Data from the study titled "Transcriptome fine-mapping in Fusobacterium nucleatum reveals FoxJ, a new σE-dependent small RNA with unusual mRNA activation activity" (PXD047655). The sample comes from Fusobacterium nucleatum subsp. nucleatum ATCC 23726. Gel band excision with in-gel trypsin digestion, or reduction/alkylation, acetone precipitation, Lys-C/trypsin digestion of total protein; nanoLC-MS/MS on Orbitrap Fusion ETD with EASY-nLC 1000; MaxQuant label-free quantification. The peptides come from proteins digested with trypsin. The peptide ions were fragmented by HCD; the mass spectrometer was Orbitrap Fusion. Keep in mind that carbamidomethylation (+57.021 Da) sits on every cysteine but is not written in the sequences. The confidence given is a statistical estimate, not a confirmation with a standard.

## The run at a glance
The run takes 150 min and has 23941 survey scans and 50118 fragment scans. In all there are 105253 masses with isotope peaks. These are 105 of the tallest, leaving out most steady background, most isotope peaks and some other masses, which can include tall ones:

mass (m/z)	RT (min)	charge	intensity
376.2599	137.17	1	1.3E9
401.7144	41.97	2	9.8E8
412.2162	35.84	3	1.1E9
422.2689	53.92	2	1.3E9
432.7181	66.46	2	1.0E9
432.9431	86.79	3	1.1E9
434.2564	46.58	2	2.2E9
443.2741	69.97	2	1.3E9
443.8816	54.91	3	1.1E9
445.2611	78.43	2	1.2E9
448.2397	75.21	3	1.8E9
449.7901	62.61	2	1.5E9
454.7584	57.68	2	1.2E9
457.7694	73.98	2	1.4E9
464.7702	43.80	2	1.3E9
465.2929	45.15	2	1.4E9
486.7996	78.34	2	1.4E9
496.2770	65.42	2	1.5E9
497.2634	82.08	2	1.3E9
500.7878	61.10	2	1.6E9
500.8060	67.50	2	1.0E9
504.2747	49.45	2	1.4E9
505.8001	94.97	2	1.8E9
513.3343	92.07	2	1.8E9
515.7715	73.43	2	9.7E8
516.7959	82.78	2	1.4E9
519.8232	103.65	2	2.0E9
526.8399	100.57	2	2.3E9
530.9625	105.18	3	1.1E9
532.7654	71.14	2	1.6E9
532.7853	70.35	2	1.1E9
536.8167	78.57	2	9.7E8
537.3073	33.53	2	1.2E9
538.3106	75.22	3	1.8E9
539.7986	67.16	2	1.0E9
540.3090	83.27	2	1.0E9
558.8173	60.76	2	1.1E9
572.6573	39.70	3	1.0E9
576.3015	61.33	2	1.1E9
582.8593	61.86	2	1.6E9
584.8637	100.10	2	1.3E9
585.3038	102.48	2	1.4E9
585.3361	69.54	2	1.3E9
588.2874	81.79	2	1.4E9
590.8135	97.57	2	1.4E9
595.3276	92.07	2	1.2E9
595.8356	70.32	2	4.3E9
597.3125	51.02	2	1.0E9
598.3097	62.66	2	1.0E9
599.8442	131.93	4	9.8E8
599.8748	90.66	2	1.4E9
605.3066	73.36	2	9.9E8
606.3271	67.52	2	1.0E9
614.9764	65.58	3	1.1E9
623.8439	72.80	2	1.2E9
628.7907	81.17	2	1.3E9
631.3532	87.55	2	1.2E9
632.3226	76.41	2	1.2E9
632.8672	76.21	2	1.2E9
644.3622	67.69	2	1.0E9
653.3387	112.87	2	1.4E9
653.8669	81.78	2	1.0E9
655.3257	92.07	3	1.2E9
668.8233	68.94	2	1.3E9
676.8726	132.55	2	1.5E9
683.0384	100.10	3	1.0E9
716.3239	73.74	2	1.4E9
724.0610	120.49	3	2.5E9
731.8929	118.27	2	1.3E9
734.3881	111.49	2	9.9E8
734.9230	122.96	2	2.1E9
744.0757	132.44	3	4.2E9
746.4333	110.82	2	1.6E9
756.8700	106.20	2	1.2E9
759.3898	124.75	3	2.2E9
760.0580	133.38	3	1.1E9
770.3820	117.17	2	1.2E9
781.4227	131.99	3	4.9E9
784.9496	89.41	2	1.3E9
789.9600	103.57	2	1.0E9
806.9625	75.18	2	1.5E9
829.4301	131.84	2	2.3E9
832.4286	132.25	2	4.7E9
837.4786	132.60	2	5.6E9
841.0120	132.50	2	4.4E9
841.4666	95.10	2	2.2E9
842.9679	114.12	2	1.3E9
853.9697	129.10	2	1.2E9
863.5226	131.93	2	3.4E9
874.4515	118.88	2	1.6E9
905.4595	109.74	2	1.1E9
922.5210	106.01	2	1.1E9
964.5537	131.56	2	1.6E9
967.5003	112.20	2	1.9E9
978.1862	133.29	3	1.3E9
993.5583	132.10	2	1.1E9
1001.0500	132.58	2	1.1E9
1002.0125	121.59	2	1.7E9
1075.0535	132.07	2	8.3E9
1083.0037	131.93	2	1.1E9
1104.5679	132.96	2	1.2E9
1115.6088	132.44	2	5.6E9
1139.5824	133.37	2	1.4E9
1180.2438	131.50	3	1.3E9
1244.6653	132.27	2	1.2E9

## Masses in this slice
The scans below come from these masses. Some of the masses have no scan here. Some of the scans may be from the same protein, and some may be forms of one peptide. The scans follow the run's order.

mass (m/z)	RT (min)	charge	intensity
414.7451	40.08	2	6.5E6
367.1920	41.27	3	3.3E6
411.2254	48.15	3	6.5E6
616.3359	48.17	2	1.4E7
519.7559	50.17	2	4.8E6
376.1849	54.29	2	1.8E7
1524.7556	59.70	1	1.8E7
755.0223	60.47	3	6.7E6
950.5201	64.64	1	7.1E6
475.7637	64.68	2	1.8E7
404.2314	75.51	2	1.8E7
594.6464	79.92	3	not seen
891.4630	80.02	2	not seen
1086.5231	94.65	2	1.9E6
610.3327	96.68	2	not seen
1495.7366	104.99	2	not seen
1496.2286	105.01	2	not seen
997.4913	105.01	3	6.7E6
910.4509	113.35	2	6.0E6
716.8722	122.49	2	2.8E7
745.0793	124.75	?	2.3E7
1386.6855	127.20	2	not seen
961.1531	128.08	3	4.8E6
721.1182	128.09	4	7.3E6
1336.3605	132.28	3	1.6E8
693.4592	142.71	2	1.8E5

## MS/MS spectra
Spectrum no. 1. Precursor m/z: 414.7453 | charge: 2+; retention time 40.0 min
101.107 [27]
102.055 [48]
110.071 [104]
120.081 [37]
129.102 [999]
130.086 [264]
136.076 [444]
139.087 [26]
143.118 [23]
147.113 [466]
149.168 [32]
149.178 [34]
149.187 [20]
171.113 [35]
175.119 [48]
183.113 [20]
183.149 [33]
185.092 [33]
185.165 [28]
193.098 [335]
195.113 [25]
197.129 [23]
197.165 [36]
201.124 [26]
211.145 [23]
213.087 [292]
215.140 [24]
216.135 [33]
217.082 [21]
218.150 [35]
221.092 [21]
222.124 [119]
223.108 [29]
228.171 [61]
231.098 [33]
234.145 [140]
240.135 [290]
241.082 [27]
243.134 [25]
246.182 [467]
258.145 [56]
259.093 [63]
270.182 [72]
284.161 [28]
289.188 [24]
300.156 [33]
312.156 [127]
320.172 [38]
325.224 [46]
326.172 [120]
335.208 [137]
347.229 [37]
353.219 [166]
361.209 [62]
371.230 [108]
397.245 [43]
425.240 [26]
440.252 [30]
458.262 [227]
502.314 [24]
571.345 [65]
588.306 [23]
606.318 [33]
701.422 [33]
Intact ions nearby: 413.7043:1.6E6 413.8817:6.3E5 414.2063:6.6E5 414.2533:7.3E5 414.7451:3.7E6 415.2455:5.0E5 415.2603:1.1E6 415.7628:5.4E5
Top candidate: EKLPDVK, 99%
Protein: RNA helicase (HMPREF0397_1226, D5RDE1)
Marked peaks:
129.102,y1-H2O
246.182,y2
147.113,y1
240.135,b2-H2O
130.086,y1-NH3
458.262,y4
353.219,b3-H2O
312.156,internal PDV
326.172,internal LPD
371.230,b3
571.345,y5
361.209,y3
228.171,y2-H2O
258.145,b2
102.055,a1
440.252,y4-H2O
101.107,K immonium
425.240,internal LPDV

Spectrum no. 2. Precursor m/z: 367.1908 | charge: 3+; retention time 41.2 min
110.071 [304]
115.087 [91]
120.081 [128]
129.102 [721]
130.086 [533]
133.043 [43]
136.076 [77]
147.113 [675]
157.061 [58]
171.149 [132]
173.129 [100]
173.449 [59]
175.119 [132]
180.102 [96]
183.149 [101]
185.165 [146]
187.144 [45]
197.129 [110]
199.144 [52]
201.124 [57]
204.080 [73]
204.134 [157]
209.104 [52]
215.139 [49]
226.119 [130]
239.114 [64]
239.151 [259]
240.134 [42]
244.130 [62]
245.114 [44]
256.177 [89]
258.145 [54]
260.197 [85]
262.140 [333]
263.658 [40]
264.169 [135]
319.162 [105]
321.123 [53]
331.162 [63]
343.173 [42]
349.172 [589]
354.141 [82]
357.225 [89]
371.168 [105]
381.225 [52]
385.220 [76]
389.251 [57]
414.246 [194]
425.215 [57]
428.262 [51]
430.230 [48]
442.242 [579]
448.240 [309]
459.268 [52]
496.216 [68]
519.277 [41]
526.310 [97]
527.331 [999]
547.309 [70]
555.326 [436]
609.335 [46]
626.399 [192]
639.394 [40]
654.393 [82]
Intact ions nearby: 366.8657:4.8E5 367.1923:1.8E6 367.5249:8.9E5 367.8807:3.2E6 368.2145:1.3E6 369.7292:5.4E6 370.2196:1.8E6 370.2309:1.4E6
Top candidate: ACAAHTDILK, 55%
Protein: Peptidase M20 domain-containing protein 2 (amaA, D5RD34), if the peptide is right
Marked peaks:
129.102,y1-H2O
147.113,y1
130.086,y1-NH3
110.071,H immonium
260.197,y2
204.080,a2
187.144,y3^2
133.043,C(cam) immonium

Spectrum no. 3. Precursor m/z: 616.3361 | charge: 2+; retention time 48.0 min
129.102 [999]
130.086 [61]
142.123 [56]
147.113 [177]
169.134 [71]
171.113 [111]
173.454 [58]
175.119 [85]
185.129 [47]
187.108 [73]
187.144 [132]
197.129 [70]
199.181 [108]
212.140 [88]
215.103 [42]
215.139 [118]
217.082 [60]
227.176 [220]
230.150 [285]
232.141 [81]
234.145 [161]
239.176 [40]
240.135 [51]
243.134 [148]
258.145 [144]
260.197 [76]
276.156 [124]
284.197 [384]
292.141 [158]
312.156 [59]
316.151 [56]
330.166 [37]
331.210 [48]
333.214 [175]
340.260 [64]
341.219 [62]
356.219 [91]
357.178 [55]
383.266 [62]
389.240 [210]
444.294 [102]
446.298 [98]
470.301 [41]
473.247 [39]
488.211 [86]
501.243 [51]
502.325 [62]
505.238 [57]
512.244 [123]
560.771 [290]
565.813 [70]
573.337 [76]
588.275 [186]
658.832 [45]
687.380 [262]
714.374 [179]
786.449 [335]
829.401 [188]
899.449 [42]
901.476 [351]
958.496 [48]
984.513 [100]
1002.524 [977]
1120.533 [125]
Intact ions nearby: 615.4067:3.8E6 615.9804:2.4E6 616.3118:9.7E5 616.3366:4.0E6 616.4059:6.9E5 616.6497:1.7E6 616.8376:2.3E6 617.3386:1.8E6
Top candidate: TKTDVNEIVGR, 99%
Protein: RNA helicase (HMPREF0397_1226, D5RDE1)
Marked peaks:
1002.524,y9
786.449,y7
230.150,b2
687.380,y6
444.294,y4
984.513,y9-H2O
212.140,b2-H2O
175.119,y1
232.141,y2
573.337,y5
565.813,y10^2
316.151,internal TDV
357.178,internal NEI
331.210,y3

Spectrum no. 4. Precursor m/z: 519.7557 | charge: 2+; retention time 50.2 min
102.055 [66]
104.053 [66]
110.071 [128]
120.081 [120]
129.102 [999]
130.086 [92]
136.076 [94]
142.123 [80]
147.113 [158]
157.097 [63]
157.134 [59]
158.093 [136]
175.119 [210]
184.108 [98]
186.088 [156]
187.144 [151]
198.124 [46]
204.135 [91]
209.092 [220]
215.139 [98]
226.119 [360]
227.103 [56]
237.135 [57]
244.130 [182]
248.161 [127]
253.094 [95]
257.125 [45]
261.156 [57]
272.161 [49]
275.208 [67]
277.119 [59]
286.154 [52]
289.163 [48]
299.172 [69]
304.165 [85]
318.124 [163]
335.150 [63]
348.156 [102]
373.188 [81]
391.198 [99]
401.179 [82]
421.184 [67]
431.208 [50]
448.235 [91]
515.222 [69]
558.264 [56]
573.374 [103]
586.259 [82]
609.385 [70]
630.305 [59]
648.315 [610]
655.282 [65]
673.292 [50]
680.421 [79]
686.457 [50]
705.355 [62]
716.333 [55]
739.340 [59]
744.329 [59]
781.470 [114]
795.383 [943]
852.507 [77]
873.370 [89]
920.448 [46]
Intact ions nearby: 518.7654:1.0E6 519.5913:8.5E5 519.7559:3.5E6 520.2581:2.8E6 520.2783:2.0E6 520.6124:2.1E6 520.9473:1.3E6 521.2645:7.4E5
Top candidate: DKFEALCR, 99%
Protein: RNA helicase (HMPREF0397_1226, D5RDE1)
Marked peaks:
795.383,y6
648.315,y5
226.119,b2-H2O
175.119,y1
244.130,b2
318.124,y2-NH3
158.093,y1-NH3
120.081,F immonium
348.156,internal FEA
391.198,b3
448.235,y3
373.188,b3-H2O
102.055,E immonium
335.150,y2
630.305,y5-H2O
227.103,b2-NH3
431.208,y3-NH3

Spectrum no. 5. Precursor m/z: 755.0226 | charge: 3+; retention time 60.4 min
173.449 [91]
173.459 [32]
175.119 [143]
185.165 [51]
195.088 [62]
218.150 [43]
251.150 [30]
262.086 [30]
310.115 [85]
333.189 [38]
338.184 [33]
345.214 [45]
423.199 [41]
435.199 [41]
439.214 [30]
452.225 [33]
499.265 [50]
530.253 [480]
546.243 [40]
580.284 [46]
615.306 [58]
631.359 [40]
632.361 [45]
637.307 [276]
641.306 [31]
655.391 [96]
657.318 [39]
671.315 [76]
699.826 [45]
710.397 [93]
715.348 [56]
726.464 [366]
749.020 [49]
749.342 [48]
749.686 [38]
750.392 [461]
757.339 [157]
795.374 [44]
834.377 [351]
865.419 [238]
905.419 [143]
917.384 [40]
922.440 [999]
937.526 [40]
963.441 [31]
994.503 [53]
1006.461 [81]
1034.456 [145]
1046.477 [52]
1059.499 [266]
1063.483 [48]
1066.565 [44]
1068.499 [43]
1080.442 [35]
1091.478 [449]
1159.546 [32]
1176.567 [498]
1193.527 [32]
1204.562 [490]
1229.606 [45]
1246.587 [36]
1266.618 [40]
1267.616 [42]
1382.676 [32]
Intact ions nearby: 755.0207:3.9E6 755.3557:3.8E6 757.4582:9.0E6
Top candidate: LNDRGYDAEGLHGDIGQNYR, 99%
Protein: RNA helicase (HMPREF0397_1226, D5RDE1)
Marked peaks:
922.440,y8
1176.567,a11
1204.562,b11
530.253,y9^2
750.392,y6
1091.478,b10
834.377,b7
637.307,y5
1059.499,y9
865.419,y7
757.339,b14^2
1034.456,b9
905.419,b8
175.119,y1
310.115,internal HGD
1006.461,a9
671.315,b12^2
195.088,internal HG
615.306,y11^2
715.348,y13^2
499.265,b4
749.020,precursor-H2O^3
749.342,precursor-NH3^3
1063.483,a10
580.284,y4
1229.606,y11
699.826,b13^2
435.199,y3-NH3
423.199,internal LHGD
546.243,b10^2
338.184,y2
452.225,y3
963.441,b18^2
251.150,internal LH

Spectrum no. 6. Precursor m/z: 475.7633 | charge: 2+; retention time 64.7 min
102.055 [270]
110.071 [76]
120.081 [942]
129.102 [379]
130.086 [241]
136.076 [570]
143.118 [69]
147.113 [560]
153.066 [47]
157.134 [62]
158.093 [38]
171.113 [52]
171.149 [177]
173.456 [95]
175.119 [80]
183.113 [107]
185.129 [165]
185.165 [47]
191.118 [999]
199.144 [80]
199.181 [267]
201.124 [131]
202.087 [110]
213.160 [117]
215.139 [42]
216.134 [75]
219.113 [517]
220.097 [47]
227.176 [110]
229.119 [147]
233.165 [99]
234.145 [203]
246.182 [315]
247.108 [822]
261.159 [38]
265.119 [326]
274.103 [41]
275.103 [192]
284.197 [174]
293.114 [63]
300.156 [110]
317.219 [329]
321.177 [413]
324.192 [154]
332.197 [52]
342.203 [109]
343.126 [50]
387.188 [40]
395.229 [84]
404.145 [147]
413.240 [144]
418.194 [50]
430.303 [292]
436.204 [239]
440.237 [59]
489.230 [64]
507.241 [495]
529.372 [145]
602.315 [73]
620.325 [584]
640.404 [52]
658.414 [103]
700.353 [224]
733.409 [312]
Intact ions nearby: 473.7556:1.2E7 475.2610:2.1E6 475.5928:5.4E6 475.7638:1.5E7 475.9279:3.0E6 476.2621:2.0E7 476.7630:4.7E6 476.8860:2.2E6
Top candidate: EYEVLAVK, 99%
Protein: RNA helicase (HMPREF0397_1226, D5RDE1)
Marked peaks:
136.076,Y immonium
147.113,y1
129.102,y1-H2O
317.219,y3
265.119,a2
246.182,y2
430.303,y4
102.055,a1
130.086,y1-NH3
275.103,b2-H2O
284.197,internal VLA
324.192,internal EVL-H2O
404.145,b3-H2O
529.372,y5
413.240,internal EVLA
342.203,internal EVL
658.414,y6
293.114,b2
640.404,y6-H2O
Probable co-eluting peptide: AFILADSSK (2+, m/z 476.26): b2 219.113, y2 234.145, y3 321.177, b3 332.197, y4 436.204, y5 507.241, y6 620.325, y7 733.409

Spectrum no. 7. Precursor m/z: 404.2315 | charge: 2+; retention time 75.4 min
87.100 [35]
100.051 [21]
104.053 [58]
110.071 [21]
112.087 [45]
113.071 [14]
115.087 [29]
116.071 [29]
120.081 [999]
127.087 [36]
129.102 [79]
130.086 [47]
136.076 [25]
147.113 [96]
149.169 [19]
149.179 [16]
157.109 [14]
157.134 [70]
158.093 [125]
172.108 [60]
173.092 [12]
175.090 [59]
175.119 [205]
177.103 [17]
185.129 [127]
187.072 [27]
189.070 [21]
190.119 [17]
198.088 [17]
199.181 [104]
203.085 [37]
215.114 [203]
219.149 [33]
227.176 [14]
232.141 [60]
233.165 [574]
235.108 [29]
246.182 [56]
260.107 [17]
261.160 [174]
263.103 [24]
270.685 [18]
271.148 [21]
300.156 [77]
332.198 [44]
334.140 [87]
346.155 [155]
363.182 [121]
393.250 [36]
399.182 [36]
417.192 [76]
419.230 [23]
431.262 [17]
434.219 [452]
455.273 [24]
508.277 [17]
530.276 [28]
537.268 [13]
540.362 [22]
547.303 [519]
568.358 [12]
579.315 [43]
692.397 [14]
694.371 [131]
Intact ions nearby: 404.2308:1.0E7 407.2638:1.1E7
Top candidate: LFIAMGR, 99%
Protein: RNA helicase (HMPREF0397_1226, D5RDE1)
Marked peaks:
120.081,F immonium
233.165,a2
547.303,y5
434.219,y4
175.119,y1
215.114,y2-NH3
261.160,b2
346.155,y3-NH3
694.371,y6
185.129,internal IA
158.093,y1-NH3
363.182,y3
417.192,y4-NH3
157.134,internal IA-CO
232.141,y2
175.090,internal AM-CO
104.053,M immonium
112.087,R-NH3 immonium
332.198,internal FIA
203.085,internal AM
530.276,y5-NH3
189.070,internal MG
260.107,internal AMG
157.109,y1-H2O

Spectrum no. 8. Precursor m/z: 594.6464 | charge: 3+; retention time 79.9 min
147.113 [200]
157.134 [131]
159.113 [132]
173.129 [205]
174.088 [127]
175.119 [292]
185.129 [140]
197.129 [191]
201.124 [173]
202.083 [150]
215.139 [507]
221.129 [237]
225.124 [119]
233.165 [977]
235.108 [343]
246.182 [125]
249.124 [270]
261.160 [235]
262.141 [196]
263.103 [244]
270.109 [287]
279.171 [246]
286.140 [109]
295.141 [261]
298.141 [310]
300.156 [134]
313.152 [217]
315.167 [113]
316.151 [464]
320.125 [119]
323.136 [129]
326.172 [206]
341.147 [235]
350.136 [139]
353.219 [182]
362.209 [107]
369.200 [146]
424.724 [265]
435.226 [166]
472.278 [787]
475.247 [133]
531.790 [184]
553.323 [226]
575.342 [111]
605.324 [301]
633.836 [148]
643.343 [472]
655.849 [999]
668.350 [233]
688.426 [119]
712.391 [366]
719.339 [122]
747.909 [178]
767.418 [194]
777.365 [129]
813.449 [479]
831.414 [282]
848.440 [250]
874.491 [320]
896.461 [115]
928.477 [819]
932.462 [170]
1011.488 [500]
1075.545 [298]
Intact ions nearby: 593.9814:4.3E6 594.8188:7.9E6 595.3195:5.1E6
Top candidate: EGTAITFITPQEYRR, 99%
Protein: RNA helicase (HMPREF0397_1226, D5RDE1)
Marked peaks:
655.849,y10^2
712.391,y11^2
605.324,y9^2
175.119,y1
270.109,b3-H2O
831.414,y6-NH3
424.724,y6^2
848.440,y6
341.147,b4-H2O
531.790,y8^2
747.909,y12^2
932.462,y7-NH3
475.247,y7^2
362.209,internal ITF
Probable co-eluting peptide: IFDGLGNPIDK (2+, m/z 594.82): y1 147.113, b2 261.160, y2 262.141, y4 472.278, y6 643.343, y8 813.449, y9 928.477, y10 1075.545

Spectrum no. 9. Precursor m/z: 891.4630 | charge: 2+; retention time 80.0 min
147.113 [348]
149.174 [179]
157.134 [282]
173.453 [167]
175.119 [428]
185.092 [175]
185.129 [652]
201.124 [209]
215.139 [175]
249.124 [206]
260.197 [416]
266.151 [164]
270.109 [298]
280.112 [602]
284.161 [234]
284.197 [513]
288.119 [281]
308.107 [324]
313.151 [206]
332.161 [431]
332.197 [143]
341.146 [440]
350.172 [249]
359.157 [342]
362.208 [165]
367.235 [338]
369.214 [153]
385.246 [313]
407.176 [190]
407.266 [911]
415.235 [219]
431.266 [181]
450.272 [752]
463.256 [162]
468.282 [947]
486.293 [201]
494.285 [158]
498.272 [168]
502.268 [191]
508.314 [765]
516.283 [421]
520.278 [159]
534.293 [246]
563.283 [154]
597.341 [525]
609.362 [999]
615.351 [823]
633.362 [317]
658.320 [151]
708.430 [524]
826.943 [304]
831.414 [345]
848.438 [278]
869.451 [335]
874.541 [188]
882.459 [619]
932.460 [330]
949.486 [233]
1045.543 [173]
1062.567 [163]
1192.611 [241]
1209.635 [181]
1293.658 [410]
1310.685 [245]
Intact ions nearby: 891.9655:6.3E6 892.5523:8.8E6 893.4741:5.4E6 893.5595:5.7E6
Top candidate: EGTAITFITPQEYRR, 99%
Protein: RNA helicase (HMPREF0397_1226, D5RDE1)
Marked peaks:
882.459,precursor-H2O^2
341.146,b4-H2O
175.119,y1
1293.658,y10-NH3
831.414,y6-NH3
359.157,b4
932.460,y7-NH3
826.943,y14^2
270.109,b3-H2O
288.119,b3
848.438,y6
1310.685,y10
1192.611,y9-NH3
949.486,y7
1209.635,y9
1045.543,y8-NH3
362.208,internal ITF
1062.567,y8
463.256,internal TFIT
494.285,y3

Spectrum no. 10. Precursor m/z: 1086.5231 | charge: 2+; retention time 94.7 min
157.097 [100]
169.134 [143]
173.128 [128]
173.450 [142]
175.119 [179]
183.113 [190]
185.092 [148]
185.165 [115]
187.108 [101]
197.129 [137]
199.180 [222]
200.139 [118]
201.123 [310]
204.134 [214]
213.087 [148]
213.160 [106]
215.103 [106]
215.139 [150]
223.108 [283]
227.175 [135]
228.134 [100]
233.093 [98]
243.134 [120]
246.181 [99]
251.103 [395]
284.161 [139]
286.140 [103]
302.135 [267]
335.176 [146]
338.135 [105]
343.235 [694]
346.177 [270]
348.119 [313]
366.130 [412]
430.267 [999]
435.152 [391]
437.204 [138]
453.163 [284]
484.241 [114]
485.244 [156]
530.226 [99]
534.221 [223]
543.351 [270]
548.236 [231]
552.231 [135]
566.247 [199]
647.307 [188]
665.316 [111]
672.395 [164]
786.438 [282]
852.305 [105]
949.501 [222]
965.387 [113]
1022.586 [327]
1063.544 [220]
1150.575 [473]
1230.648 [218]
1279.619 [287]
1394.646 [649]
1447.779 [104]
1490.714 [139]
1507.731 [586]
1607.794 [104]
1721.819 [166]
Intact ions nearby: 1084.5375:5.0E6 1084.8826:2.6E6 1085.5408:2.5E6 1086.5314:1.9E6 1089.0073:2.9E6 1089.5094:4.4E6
Top candidate: LSYSDVLDESNYNEISPVK, 99%
Protein: RNA helicase (HMPREF0397_1226, D5RDE1)
Marked peaks:
430.267,y4
343.235,y3
1394.646,y12
1507.731,y13
1150.575,y10
366.130,internal YSD
251.103,internal SY
348.119,internal YSD-H2O
201.123,b2
1279.619,y11
453.163,internal SYSD
223.108,internal SY-CO
786.438,y7
346.177,b3-H2O
543.351,y5
302.135,internal SDV
548.236,b5-H2O
949.501,y8
1063.544,y9
566.247,b5
183.113,b2-H2O
647.307,b6-H2O
1721.819,y15
672.395,y6
215.139,internal EI-CO
185.092,internal SP
169.134,internal PV-CO
284.161,internal SPV
1490.714,y13-NH3
197.129,internal PV
173.128,a2
243.134,internal EI
185.165,internal VL-CO
665.316,b6
215.103,internal DV
213.160,internal VL
338.135,internal SYS
187.108,internal DV-CO
157.097,internal SP-CO
246.181,y2
233.093,internal SY-H2O

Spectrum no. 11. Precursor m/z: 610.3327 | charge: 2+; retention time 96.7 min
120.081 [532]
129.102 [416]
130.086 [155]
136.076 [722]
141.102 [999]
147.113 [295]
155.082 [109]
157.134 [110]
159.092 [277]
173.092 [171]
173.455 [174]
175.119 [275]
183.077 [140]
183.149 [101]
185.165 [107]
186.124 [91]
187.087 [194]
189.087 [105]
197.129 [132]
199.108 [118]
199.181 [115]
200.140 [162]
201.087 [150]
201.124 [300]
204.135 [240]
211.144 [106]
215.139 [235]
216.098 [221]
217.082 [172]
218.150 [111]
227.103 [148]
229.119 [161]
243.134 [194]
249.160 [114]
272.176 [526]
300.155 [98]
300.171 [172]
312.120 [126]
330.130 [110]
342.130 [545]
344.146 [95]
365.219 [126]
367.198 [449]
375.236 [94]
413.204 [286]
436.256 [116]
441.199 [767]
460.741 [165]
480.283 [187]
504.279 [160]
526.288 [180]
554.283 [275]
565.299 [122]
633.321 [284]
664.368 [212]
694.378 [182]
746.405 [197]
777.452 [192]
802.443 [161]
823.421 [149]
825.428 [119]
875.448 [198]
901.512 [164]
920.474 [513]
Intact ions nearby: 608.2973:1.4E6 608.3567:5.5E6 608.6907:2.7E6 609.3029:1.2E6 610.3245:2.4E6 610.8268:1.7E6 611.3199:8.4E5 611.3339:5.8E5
Top candidate: EAEIIVEAFAK, 99%
Protein: RNA helicase (HMPREF0397_1226, D5RDE1)
Marked peaks:
120.081,F immonium
129.102,y1-H2O
201.124,y2-NH3
147.113,y1
664.368,y6
777.452,y7
173.092,a2
200.140,y2-H2O
130.086,y1-NH3
201.087,b2
183.077,b2-H2O
312.120,b3-H2O
365.219,y3
565.299,y5
436.256,y4
218.150,y2
330.130,b3
Probable co-eluting peptide: IWPEDVIYGK (2+, m/z 610.32): y2 204.135, b2 300.171, y3 367.198, y4 480.283, y6 694.378, y7 823.421, y8 920.474

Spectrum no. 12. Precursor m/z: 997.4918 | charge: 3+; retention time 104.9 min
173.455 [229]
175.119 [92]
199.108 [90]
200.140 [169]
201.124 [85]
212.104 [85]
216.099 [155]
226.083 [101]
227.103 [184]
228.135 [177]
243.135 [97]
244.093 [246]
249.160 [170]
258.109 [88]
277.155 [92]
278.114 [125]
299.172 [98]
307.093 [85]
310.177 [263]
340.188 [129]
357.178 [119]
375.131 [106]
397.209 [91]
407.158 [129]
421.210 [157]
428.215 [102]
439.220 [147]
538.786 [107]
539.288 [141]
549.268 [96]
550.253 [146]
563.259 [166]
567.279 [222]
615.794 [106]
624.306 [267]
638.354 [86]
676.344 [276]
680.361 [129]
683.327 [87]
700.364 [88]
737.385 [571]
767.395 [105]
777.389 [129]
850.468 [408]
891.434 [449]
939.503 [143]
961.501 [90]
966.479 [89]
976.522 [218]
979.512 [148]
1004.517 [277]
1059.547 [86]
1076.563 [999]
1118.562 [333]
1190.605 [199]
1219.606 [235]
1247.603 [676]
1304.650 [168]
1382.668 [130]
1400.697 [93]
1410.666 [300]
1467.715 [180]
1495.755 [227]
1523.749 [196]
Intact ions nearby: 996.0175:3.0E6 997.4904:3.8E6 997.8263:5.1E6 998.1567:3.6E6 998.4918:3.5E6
Top candidate: YRNELTNLNEYLYNNPELGLQEYK, 99%
Protein: Peptidase M20 domain-containing protein 2 (amaA, D5RD34)
Marked peaks:
1076.563,y9
1247.603,b10
737.385,y6
891.434,b7
850.468,y7
1118.562,b9
1410.666,b11
1004.517,b8
676.344,b5
624.306,b10^2
310.177,y2
244.093,internal NE
1219.606,a10
1495.755,a12
567.279,y4
976.522,a8
1190.605,y10
1523.749,b12
227.103,internal PE
1467.715,y12
228.135,internal NL
249.160,internal YL-CO
200.140,internal NL-CO
1304.650,y11
563.259,b4
421.210,y3-H2O
216.099,internal TN
979.512,y8
439.220,y3
550.253,y4-NH3
539.288,y9^2 iso1
1382.668,a11
680.361,y5
777.389,b6
407.158,internal NEY
340.188,internal PEL
278.114,internal YN
357.178,internal NEL
538.786,y9^2
615.794,b10-NH3^2
428.215,internal GLQE
226.083,internal NE-H2O
299.172,internal GLQ
243.135,internal EL
549.268,y4-H2O
277.155,internal YL
397.209,internal PELG
961.501,y8-H2O
199.108,internal PE-CO
258.109,internal QE
638.354,internal PELGLQ
1059.547,y9-NH3
212.104,internal NP

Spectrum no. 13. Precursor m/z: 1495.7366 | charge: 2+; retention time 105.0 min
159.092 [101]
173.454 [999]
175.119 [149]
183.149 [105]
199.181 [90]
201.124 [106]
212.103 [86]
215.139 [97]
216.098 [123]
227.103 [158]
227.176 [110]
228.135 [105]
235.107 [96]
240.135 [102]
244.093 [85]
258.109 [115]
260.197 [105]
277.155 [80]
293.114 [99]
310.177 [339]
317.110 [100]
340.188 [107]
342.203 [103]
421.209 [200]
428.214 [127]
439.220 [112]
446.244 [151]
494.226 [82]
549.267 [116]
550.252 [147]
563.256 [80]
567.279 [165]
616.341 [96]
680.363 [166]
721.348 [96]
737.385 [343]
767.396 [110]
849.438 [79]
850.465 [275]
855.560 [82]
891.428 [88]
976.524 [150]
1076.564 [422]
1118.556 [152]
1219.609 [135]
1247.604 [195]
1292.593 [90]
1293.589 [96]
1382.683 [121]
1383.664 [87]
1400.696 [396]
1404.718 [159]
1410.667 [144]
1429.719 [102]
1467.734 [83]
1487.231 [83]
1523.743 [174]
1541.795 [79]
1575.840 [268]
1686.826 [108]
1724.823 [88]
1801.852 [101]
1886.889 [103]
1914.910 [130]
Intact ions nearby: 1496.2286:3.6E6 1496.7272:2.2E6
The same neutral mass as scan 12, in a different charge state and at about the same time. Shared peaks include scan 12's y2, y3, y4, y5, y6, y7, y9 and y12.
Top candidate: YRNELTNLNEYLYNNPELGLQEYK, 99%
Protein: Peptidase M20 domain-containing protein 2 (amaA, D5RD34)
Marked peaks:
1076.564,y9
737.385,y6
310.177,y2
850.465,y7
421.209,y3-H2O
1247.604,b10
1523.743,b12
680.363,y5
567.279,y4
1118.556,b9
550.252,y4-NH3
1410.667,b11
1219.609,a10
1914.910,b15
428.214,internal GLQE
549.267,y4-H2O
439.220,y3
1686.826,b13
340.188,internal PEL
891.428,b7
1487.231,precursor-NH3^2
1467.734,y12
563.256,b4

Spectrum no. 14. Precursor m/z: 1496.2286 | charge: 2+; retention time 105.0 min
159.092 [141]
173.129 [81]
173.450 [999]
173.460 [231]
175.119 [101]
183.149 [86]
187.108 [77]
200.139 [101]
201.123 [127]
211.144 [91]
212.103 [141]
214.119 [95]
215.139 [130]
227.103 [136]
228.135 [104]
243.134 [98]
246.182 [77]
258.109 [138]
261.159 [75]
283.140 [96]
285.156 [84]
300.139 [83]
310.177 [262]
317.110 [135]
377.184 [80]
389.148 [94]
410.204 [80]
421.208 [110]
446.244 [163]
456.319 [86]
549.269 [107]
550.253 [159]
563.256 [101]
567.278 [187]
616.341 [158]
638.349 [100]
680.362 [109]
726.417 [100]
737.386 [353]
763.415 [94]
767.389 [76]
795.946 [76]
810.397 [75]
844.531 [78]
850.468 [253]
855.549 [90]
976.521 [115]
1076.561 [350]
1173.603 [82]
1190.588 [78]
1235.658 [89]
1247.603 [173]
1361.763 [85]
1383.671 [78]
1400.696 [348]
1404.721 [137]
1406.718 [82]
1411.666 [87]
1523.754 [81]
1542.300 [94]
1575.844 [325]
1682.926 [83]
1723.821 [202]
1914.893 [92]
Top candidate: YRNELTNLNEYLYNNPELGLQEYK via the M+1 peak, 85%
Protein: Peptidase M20 domain-containing protein 2 (amaA, D5RD34)
Marked peaks:
737.386,y6
1076.561,y9
310.177,y2
850.468,y7
567.278,y4
1247.603,b10
550.253,y4-NH3
421.208,y3-H2O
680.362,y5
549.269,y4-H2O
563.256,b4
638.349,internal PELGLQ
1914.893,b15
1523.754,b12

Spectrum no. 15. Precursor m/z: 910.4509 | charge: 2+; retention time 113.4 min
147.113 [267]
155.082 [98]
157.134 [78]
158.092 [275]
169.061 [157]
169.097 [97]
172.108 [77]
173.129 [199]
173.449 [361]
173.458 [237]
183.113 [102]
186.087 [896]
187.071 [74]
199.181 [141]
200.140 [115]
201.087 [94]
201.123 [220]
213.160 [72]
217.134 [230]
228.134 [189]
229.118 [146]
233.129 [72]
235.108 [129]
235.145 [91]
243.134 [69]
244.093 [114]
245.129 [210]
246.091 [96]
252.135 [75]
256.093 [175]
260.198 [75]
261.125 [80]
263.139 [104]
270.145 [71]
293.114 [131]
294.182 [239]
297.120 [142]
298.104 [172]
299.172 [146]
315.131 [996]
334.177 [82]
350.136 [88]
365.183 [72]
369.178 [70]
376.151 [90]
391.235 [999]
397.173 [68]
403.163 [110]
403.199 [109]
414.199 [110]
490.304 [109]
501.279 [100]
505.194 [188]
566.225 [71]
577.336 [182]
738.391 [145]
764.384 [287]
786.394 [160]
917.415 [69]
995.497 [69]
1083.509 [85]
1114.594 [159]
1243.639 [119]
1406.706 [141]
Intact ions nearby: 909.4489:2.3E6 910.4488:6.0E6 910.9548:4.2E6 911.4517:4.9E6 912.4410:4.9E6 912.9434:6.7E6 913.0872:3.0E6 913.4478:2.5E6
Top candidate: NAEVYEGFSFVSVPFK, 99%
Protein: RNA helicase (HMPREF0397_1226, D5RDE1)
Marked peaks:
391.235,y3
315.131,b3
186.087,b2
158.092,a2
147.113,y1
294.182,y2
217.134,internal PF-CO
201.123,internal EV-CO
245.129,internal PF
577.336,y5
298.104,b3-NH3
1114.594,y10
169.061,b2-NH3
229.118,internal EV
297.120,b3-H2O
1406.706,y12
293.114,internal YE
235.108,internal FS
1243.639,y11
414.199,b4
490.304,y4
263.139,internal VY
201.087,internal AE
235.145,internal VY-CO
350.136,internal YEG
334.177,internal SFV
187.071,internal EG
397.173,b4-NH3

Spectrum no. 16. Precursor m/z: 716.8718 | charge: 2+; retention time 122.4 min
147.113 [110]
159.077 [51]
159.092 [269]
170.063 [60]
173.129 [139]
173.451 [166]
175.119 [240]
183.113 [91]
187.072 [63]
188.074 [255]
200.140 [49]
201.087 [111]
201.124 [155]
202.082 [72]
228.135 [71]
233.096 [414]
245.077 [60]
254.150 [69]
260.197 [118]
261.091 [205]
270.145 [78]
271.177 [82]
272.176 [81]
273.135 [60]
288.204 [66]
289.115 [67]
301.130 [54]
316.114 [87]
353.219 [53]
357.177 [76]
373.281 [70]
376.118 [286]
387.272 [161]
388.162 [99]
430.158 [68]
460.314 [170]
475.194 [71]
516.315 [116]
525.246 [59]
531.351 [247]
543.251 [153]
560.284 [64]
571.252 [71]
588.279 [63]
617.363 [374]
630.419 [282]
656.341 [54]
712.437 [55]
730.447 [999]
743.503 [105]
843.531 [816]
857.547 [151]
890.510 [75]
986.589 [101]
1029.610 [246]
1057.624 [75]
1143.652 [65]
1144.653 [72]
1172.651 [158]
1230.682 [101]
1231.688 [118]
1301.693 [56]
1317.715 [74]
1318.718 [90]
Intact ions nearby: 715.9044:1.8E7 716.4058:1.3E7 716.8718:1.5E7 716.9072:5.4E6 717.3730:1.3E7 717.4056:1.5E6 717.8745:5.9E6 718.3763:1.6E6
Top candidate: MEDAENIVASLLK, 99%
Protein: RNA helicase (HMPREF0397_1226, D5RDE1)
Marked peaks:
233.096,a2
376.118,b3
630.419,y6
531.351,y5
261.091,b2
460.314,y4
1172.651,y11
857.547,y8
260.197,y2
147.113,y1
743.503,y7
986.589,y9
316.114,internal EDA
357.177,internal ENI
1057.624,y10
373.281,y3
430.158,internal DAEN
1301.693,y12
Probable co-eluting peptide: LSSNWILTEVLR (2+, m/z 715.90): y1 175.119, b2 201.124, y2 288.204, y3 387.272, y4 516.315, b5 588.279, y5 617.363, y6 730.447, y7 843.531, y8 1029.610, y9 1143.652, y10 1230.682, y11 1317.715

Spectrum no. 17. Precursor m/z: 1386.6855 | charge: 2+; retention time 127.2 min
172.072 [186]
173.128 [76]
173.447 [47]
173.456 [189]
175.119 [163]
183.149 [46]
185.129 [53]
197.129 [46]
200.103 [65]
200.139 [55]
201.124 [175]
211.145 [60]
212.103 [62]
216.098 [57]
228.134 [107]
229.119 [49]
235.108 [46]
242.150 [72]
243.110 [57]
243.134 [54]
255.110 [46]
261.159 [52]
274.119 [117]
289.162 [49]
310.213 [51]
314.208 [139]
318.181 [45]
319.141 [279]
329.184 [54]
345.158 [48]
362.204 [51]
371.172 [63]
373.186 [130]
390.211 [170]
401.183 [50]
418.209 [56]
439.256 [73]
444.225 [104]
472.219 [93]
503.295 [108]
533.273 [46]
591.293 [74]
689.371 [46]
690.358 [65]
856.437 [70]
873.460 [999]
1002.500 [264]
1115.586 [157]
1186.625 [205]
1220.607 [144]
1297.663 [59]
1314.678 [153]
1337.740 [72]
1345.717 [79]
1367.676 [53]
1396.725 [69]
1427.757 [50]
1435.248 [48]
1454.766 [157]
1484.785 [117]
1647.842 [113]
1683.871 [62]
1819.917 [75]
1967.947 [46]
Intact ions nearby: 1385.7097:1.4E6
Top candidate: GAALASDTELEITNYETSFANLVTNK, 60%; alternatively ISDKTYEILNSPFYVDGKGGQLGDR, 5%
The evidence is split between these peptides.
Protein: Peptidase M20 domain-containing protein 2 (amaA, D5RD34), if the peptide is right
Marked peaks (top candidate):
200.103,b3
261.159,y2
362.204,y3

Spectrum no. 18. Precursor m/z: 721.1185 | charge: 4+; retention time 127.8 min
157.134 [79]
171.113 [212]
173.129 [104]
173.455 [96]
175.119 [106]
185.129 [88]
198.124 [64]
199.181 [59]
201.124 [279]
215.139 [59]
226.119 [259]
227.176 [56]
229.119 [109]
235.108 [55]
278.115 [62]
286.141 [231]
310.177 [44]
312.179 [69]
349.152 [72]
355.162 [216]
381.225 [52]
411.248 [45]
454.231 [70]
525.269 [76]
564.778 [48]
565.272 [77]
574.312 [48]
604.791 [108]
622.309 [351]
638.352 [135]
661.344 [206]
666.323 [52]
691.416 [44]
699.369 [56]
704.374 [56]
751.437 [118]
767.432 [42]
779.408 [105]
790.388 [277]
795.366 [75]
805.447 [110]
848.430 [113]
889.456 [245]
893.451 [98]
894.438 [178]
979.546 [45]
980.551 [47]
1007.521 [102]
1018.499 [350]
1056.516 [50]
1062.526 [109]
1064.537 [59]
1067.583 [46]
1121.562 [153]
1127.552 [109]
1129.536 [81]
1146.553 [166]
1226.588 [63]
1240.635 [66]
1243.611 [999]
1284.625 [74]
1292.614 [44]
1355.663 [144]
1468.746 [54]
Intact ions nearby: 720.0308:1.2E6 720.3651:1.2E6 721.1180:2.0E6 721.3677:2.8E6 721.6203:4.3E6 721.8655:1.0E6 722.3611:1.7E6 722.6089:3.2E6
Top candidate: GIDINDLSHVINYAIPQEVESYVHR, 99%
Protein: RNA helicase (HMPREF0397_1226, D5RDE1)
Marked peaks:
1243.611,y10
622.309,y10^2
1018.499,y8
201.124,internal LS
790.388,y6
226.119,internal PQ
889.456,y7
286.141,b3
355.162,internal PQE
171.113,b2
661.344,y5
1146.553,y9
229.119,internal ID
1062.526,y18-NH3^2
175.119,y1
173.129,internal LS-CO
185.129,internal AI
1129.536,y9-NH3
157.134,internal AI-CO
565.272,y9-NH3^2
349.152,internal NYA
454.231,internal PQEV
312.179,y2
198.124,internal PQ-CO
1226.588,y10-NH3
278.115,internal NY
1064.537,b10
235.108,internal YA
564.778,y9-H2O^2
574.312,y4
411.248,y3

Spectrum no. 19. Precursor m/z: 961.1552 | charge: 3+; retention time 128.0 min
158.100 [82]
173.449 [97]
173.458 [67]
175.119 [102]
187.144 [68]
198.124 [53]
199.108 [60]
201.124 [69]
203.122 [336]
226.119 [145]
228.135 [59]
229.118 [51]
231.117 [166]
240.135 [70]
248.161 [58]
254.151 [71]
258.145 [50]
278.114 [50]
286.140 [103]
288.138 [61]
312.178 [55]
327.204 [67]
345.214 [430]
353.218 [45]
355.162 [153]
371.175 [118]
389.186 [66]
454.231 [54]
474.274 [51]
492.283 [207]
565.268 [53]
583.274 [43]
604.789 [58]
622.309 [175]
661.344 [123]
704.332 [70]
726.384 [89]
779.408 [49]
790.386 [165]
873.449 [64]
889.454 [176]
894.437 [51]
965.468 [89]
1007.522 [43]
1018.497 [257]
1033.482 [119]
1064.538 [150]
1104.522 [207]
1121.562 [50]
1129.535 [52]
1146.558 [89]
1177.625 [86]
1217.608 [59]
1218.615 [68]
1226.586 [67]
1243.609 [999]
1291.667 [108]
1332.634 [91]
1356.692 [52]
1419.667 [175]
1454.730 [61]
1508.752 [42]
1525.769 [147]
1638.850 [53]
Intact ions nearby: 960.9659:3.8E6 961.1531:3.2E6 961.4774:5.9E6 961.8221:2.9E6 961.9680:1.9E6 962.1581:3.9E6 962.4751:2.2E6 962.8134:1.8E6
Same neutral mass as scan 18, at another charge and at about the same time. Shared peaks include that scan's y2, y5, y6, y7, y8, y9, y10 and y10^2.
Top candidate: GIDINDLSHVINYAIPQEVESYVHR, 99%
Protein: RNA helicase (HMPREF0397_1226, D5RDE1)
Marked peaks:
1243.609,y10
1018.497,y8
889.454,y7
622.309,y10^2
790.386,y6
355.162,internal PQE
1064.538,b10
1525.769,b14
226.119,internal PQ
661.344,y5
1291.667,b12
286.140,b3
175.119,y1
1146.558,y9
965.468,b9
1177.625,b11
201.124,internal LS
327.204,internal VIN
1226.586,y10-NH3
1454.730,b13
228.135,internal IN
312.178,y2
454.231,internal PQEV
1638.850,b15
198.124,internal PQ-CO
565.268,y9-NH3^2
1356.692,y11
1129.535,y9-NH3
229.118,internal ID
278.114,internal NY
258.145,a3
583.274,internal PQEVE
1508.752,b14-NH3
Probable co-eluting peptide: MVGTLSDIACFSFFPTK (2+, m/z 960.97): b2 231.117, y2 248.161, b3 288.138, y3 345.214, b4 389.186, y4 492.283, b7 704.332, y6 726.384, y7 873.449, y8 1033.482, y9 1104.522, y10 1217.608, y11 1332.634, y12 1419.667

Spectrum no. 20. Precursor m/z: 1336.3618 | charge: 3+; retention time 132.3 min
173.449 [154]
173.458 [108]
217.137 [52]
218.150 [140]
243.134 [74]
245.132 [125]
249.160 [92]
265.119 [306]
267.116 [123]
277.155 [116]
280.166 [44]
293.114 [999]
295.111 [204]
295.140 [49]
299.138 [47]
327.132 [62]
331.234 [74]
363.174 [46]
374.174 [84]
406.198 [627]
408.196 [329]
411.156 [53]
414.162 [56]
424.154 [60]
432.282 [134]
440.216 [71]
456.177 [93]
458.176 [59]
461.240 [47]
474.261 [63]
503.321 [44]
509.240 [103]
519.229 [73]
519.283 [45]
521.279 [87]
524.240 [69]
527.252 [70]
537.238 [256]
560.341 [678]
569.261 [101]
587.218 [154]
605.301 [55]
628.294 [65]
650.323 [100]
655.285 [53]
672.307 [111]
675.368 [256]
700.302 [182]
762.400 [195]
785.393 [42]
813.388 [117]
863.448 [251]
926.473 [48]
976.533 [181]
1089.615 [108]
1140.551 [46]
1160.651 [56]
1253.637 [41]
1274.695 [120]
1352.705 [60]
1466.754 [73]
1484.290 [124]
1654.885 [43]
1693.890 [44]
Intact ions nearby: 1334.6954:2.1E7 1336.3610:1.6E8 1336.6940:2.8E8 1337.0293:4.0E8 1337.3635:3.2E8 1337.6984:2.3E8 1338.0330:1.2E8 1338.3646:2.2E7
Top candidate: none found

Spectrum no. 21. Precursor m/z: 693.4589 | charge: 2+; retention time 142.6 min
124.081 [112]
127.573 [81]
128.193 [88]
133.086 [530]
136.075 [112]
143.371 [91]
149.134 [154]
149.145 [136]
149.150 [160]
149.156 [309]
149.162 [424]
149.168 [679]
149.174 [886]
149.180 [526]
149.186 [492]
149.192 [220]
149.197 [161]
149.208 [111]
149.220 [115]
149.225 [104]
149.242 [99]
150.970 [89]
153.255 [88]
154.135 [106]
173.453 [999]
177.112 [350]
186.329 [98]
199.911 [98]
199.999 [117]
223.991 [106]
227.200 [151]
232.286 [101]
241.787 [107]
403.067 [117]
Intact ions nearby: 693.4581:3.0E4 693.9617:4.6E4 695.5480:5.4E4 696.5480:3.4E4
Top candidate: not identified

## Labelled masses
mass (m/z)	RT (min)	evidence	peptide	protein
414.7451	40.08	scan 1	EKLPDVK	RNA helicase (D5RDE1)
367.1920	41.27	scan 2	ACAAHTDILK (uncertain)	amaA, if the peptide is right
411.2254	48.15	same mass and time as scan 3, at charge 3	TKTDVNEIVGR	RNA helicase (D5RDE1)
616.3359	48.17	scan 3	TKTDVNEIVGR	RNA helicase (D5RDE1)
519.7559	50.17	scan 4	DKFEALCR	RNA helicase (D5RDE1)
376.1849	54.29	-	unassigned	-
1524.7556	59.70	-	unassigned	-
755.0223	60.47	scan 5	LNDRGYDAEGLHGDIGQNYR	RNA helicase (D5RDE1)
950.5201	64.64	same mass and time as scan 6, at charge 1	EYEVLAVK	RNA helicase (D5RDE1)
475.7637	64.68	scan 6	EYEVLAVK	RNA helicase (D5RDE1)
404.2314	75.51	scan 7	LFIAMGR	RNA helicase (D5RDE1)
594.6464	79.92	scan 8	EGTAITFITPQEYRR	RNA helicase (D5RDE1)
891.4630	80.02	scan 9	EGTAITFITPQEYRR	RNA helicase (D5RDE1)
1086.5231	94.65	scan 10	LSYSDVLDESNYNEISPVK	RNA helicase (D5RDE1)
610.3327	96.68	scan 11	EAEIIVEAFAK	RNA helicase (D5RDE1)
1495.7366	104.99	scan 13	YRNELTNLNEYLYNNPELGLQEYK	amaA
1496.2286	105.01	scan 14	YRNELTNLNEYLYNNPELGLQEYK via the M+1 peak	amaA
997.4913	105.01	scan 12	YRNELTNLNEYLYNNPELGLQEYK	amaA
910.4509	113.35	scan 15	NAEVYEGFSFVSVPFK	RNA helicase (D5RDE1)
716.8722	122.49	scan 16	MEDAENIVASLLK	RNA helicase (D5RDE1)
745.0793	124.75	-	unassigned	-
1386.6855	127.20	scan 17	GAALASDTELEITNYETSFANLVTNK (uncertain)	amaA, if the peptide is right
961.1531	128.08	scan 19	GIDINDLSHVINYAIPQEVESYVHR	RNA helicase (D5RDE1)
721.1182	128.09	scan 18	GIDINDLSHVINYAIPQEVESYVHR	RNA helicase (D5RDE1)
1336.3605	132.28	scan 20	unassigned	-
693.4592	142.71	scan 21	unassigned	-

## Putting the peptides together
- Scans 1, 3, 4, 5, 6, 7, 8, 9, 10, 11, 15, 16, 18 and 19: 12 peptides of RNA helicase (HMPREF0397_1226, D5RDE1). These scans cover residues 205-212, 232-239, 255-285, 309-333, 343-357, 372-378, 414-445, 454-460 and 486-512 of its 528 residues.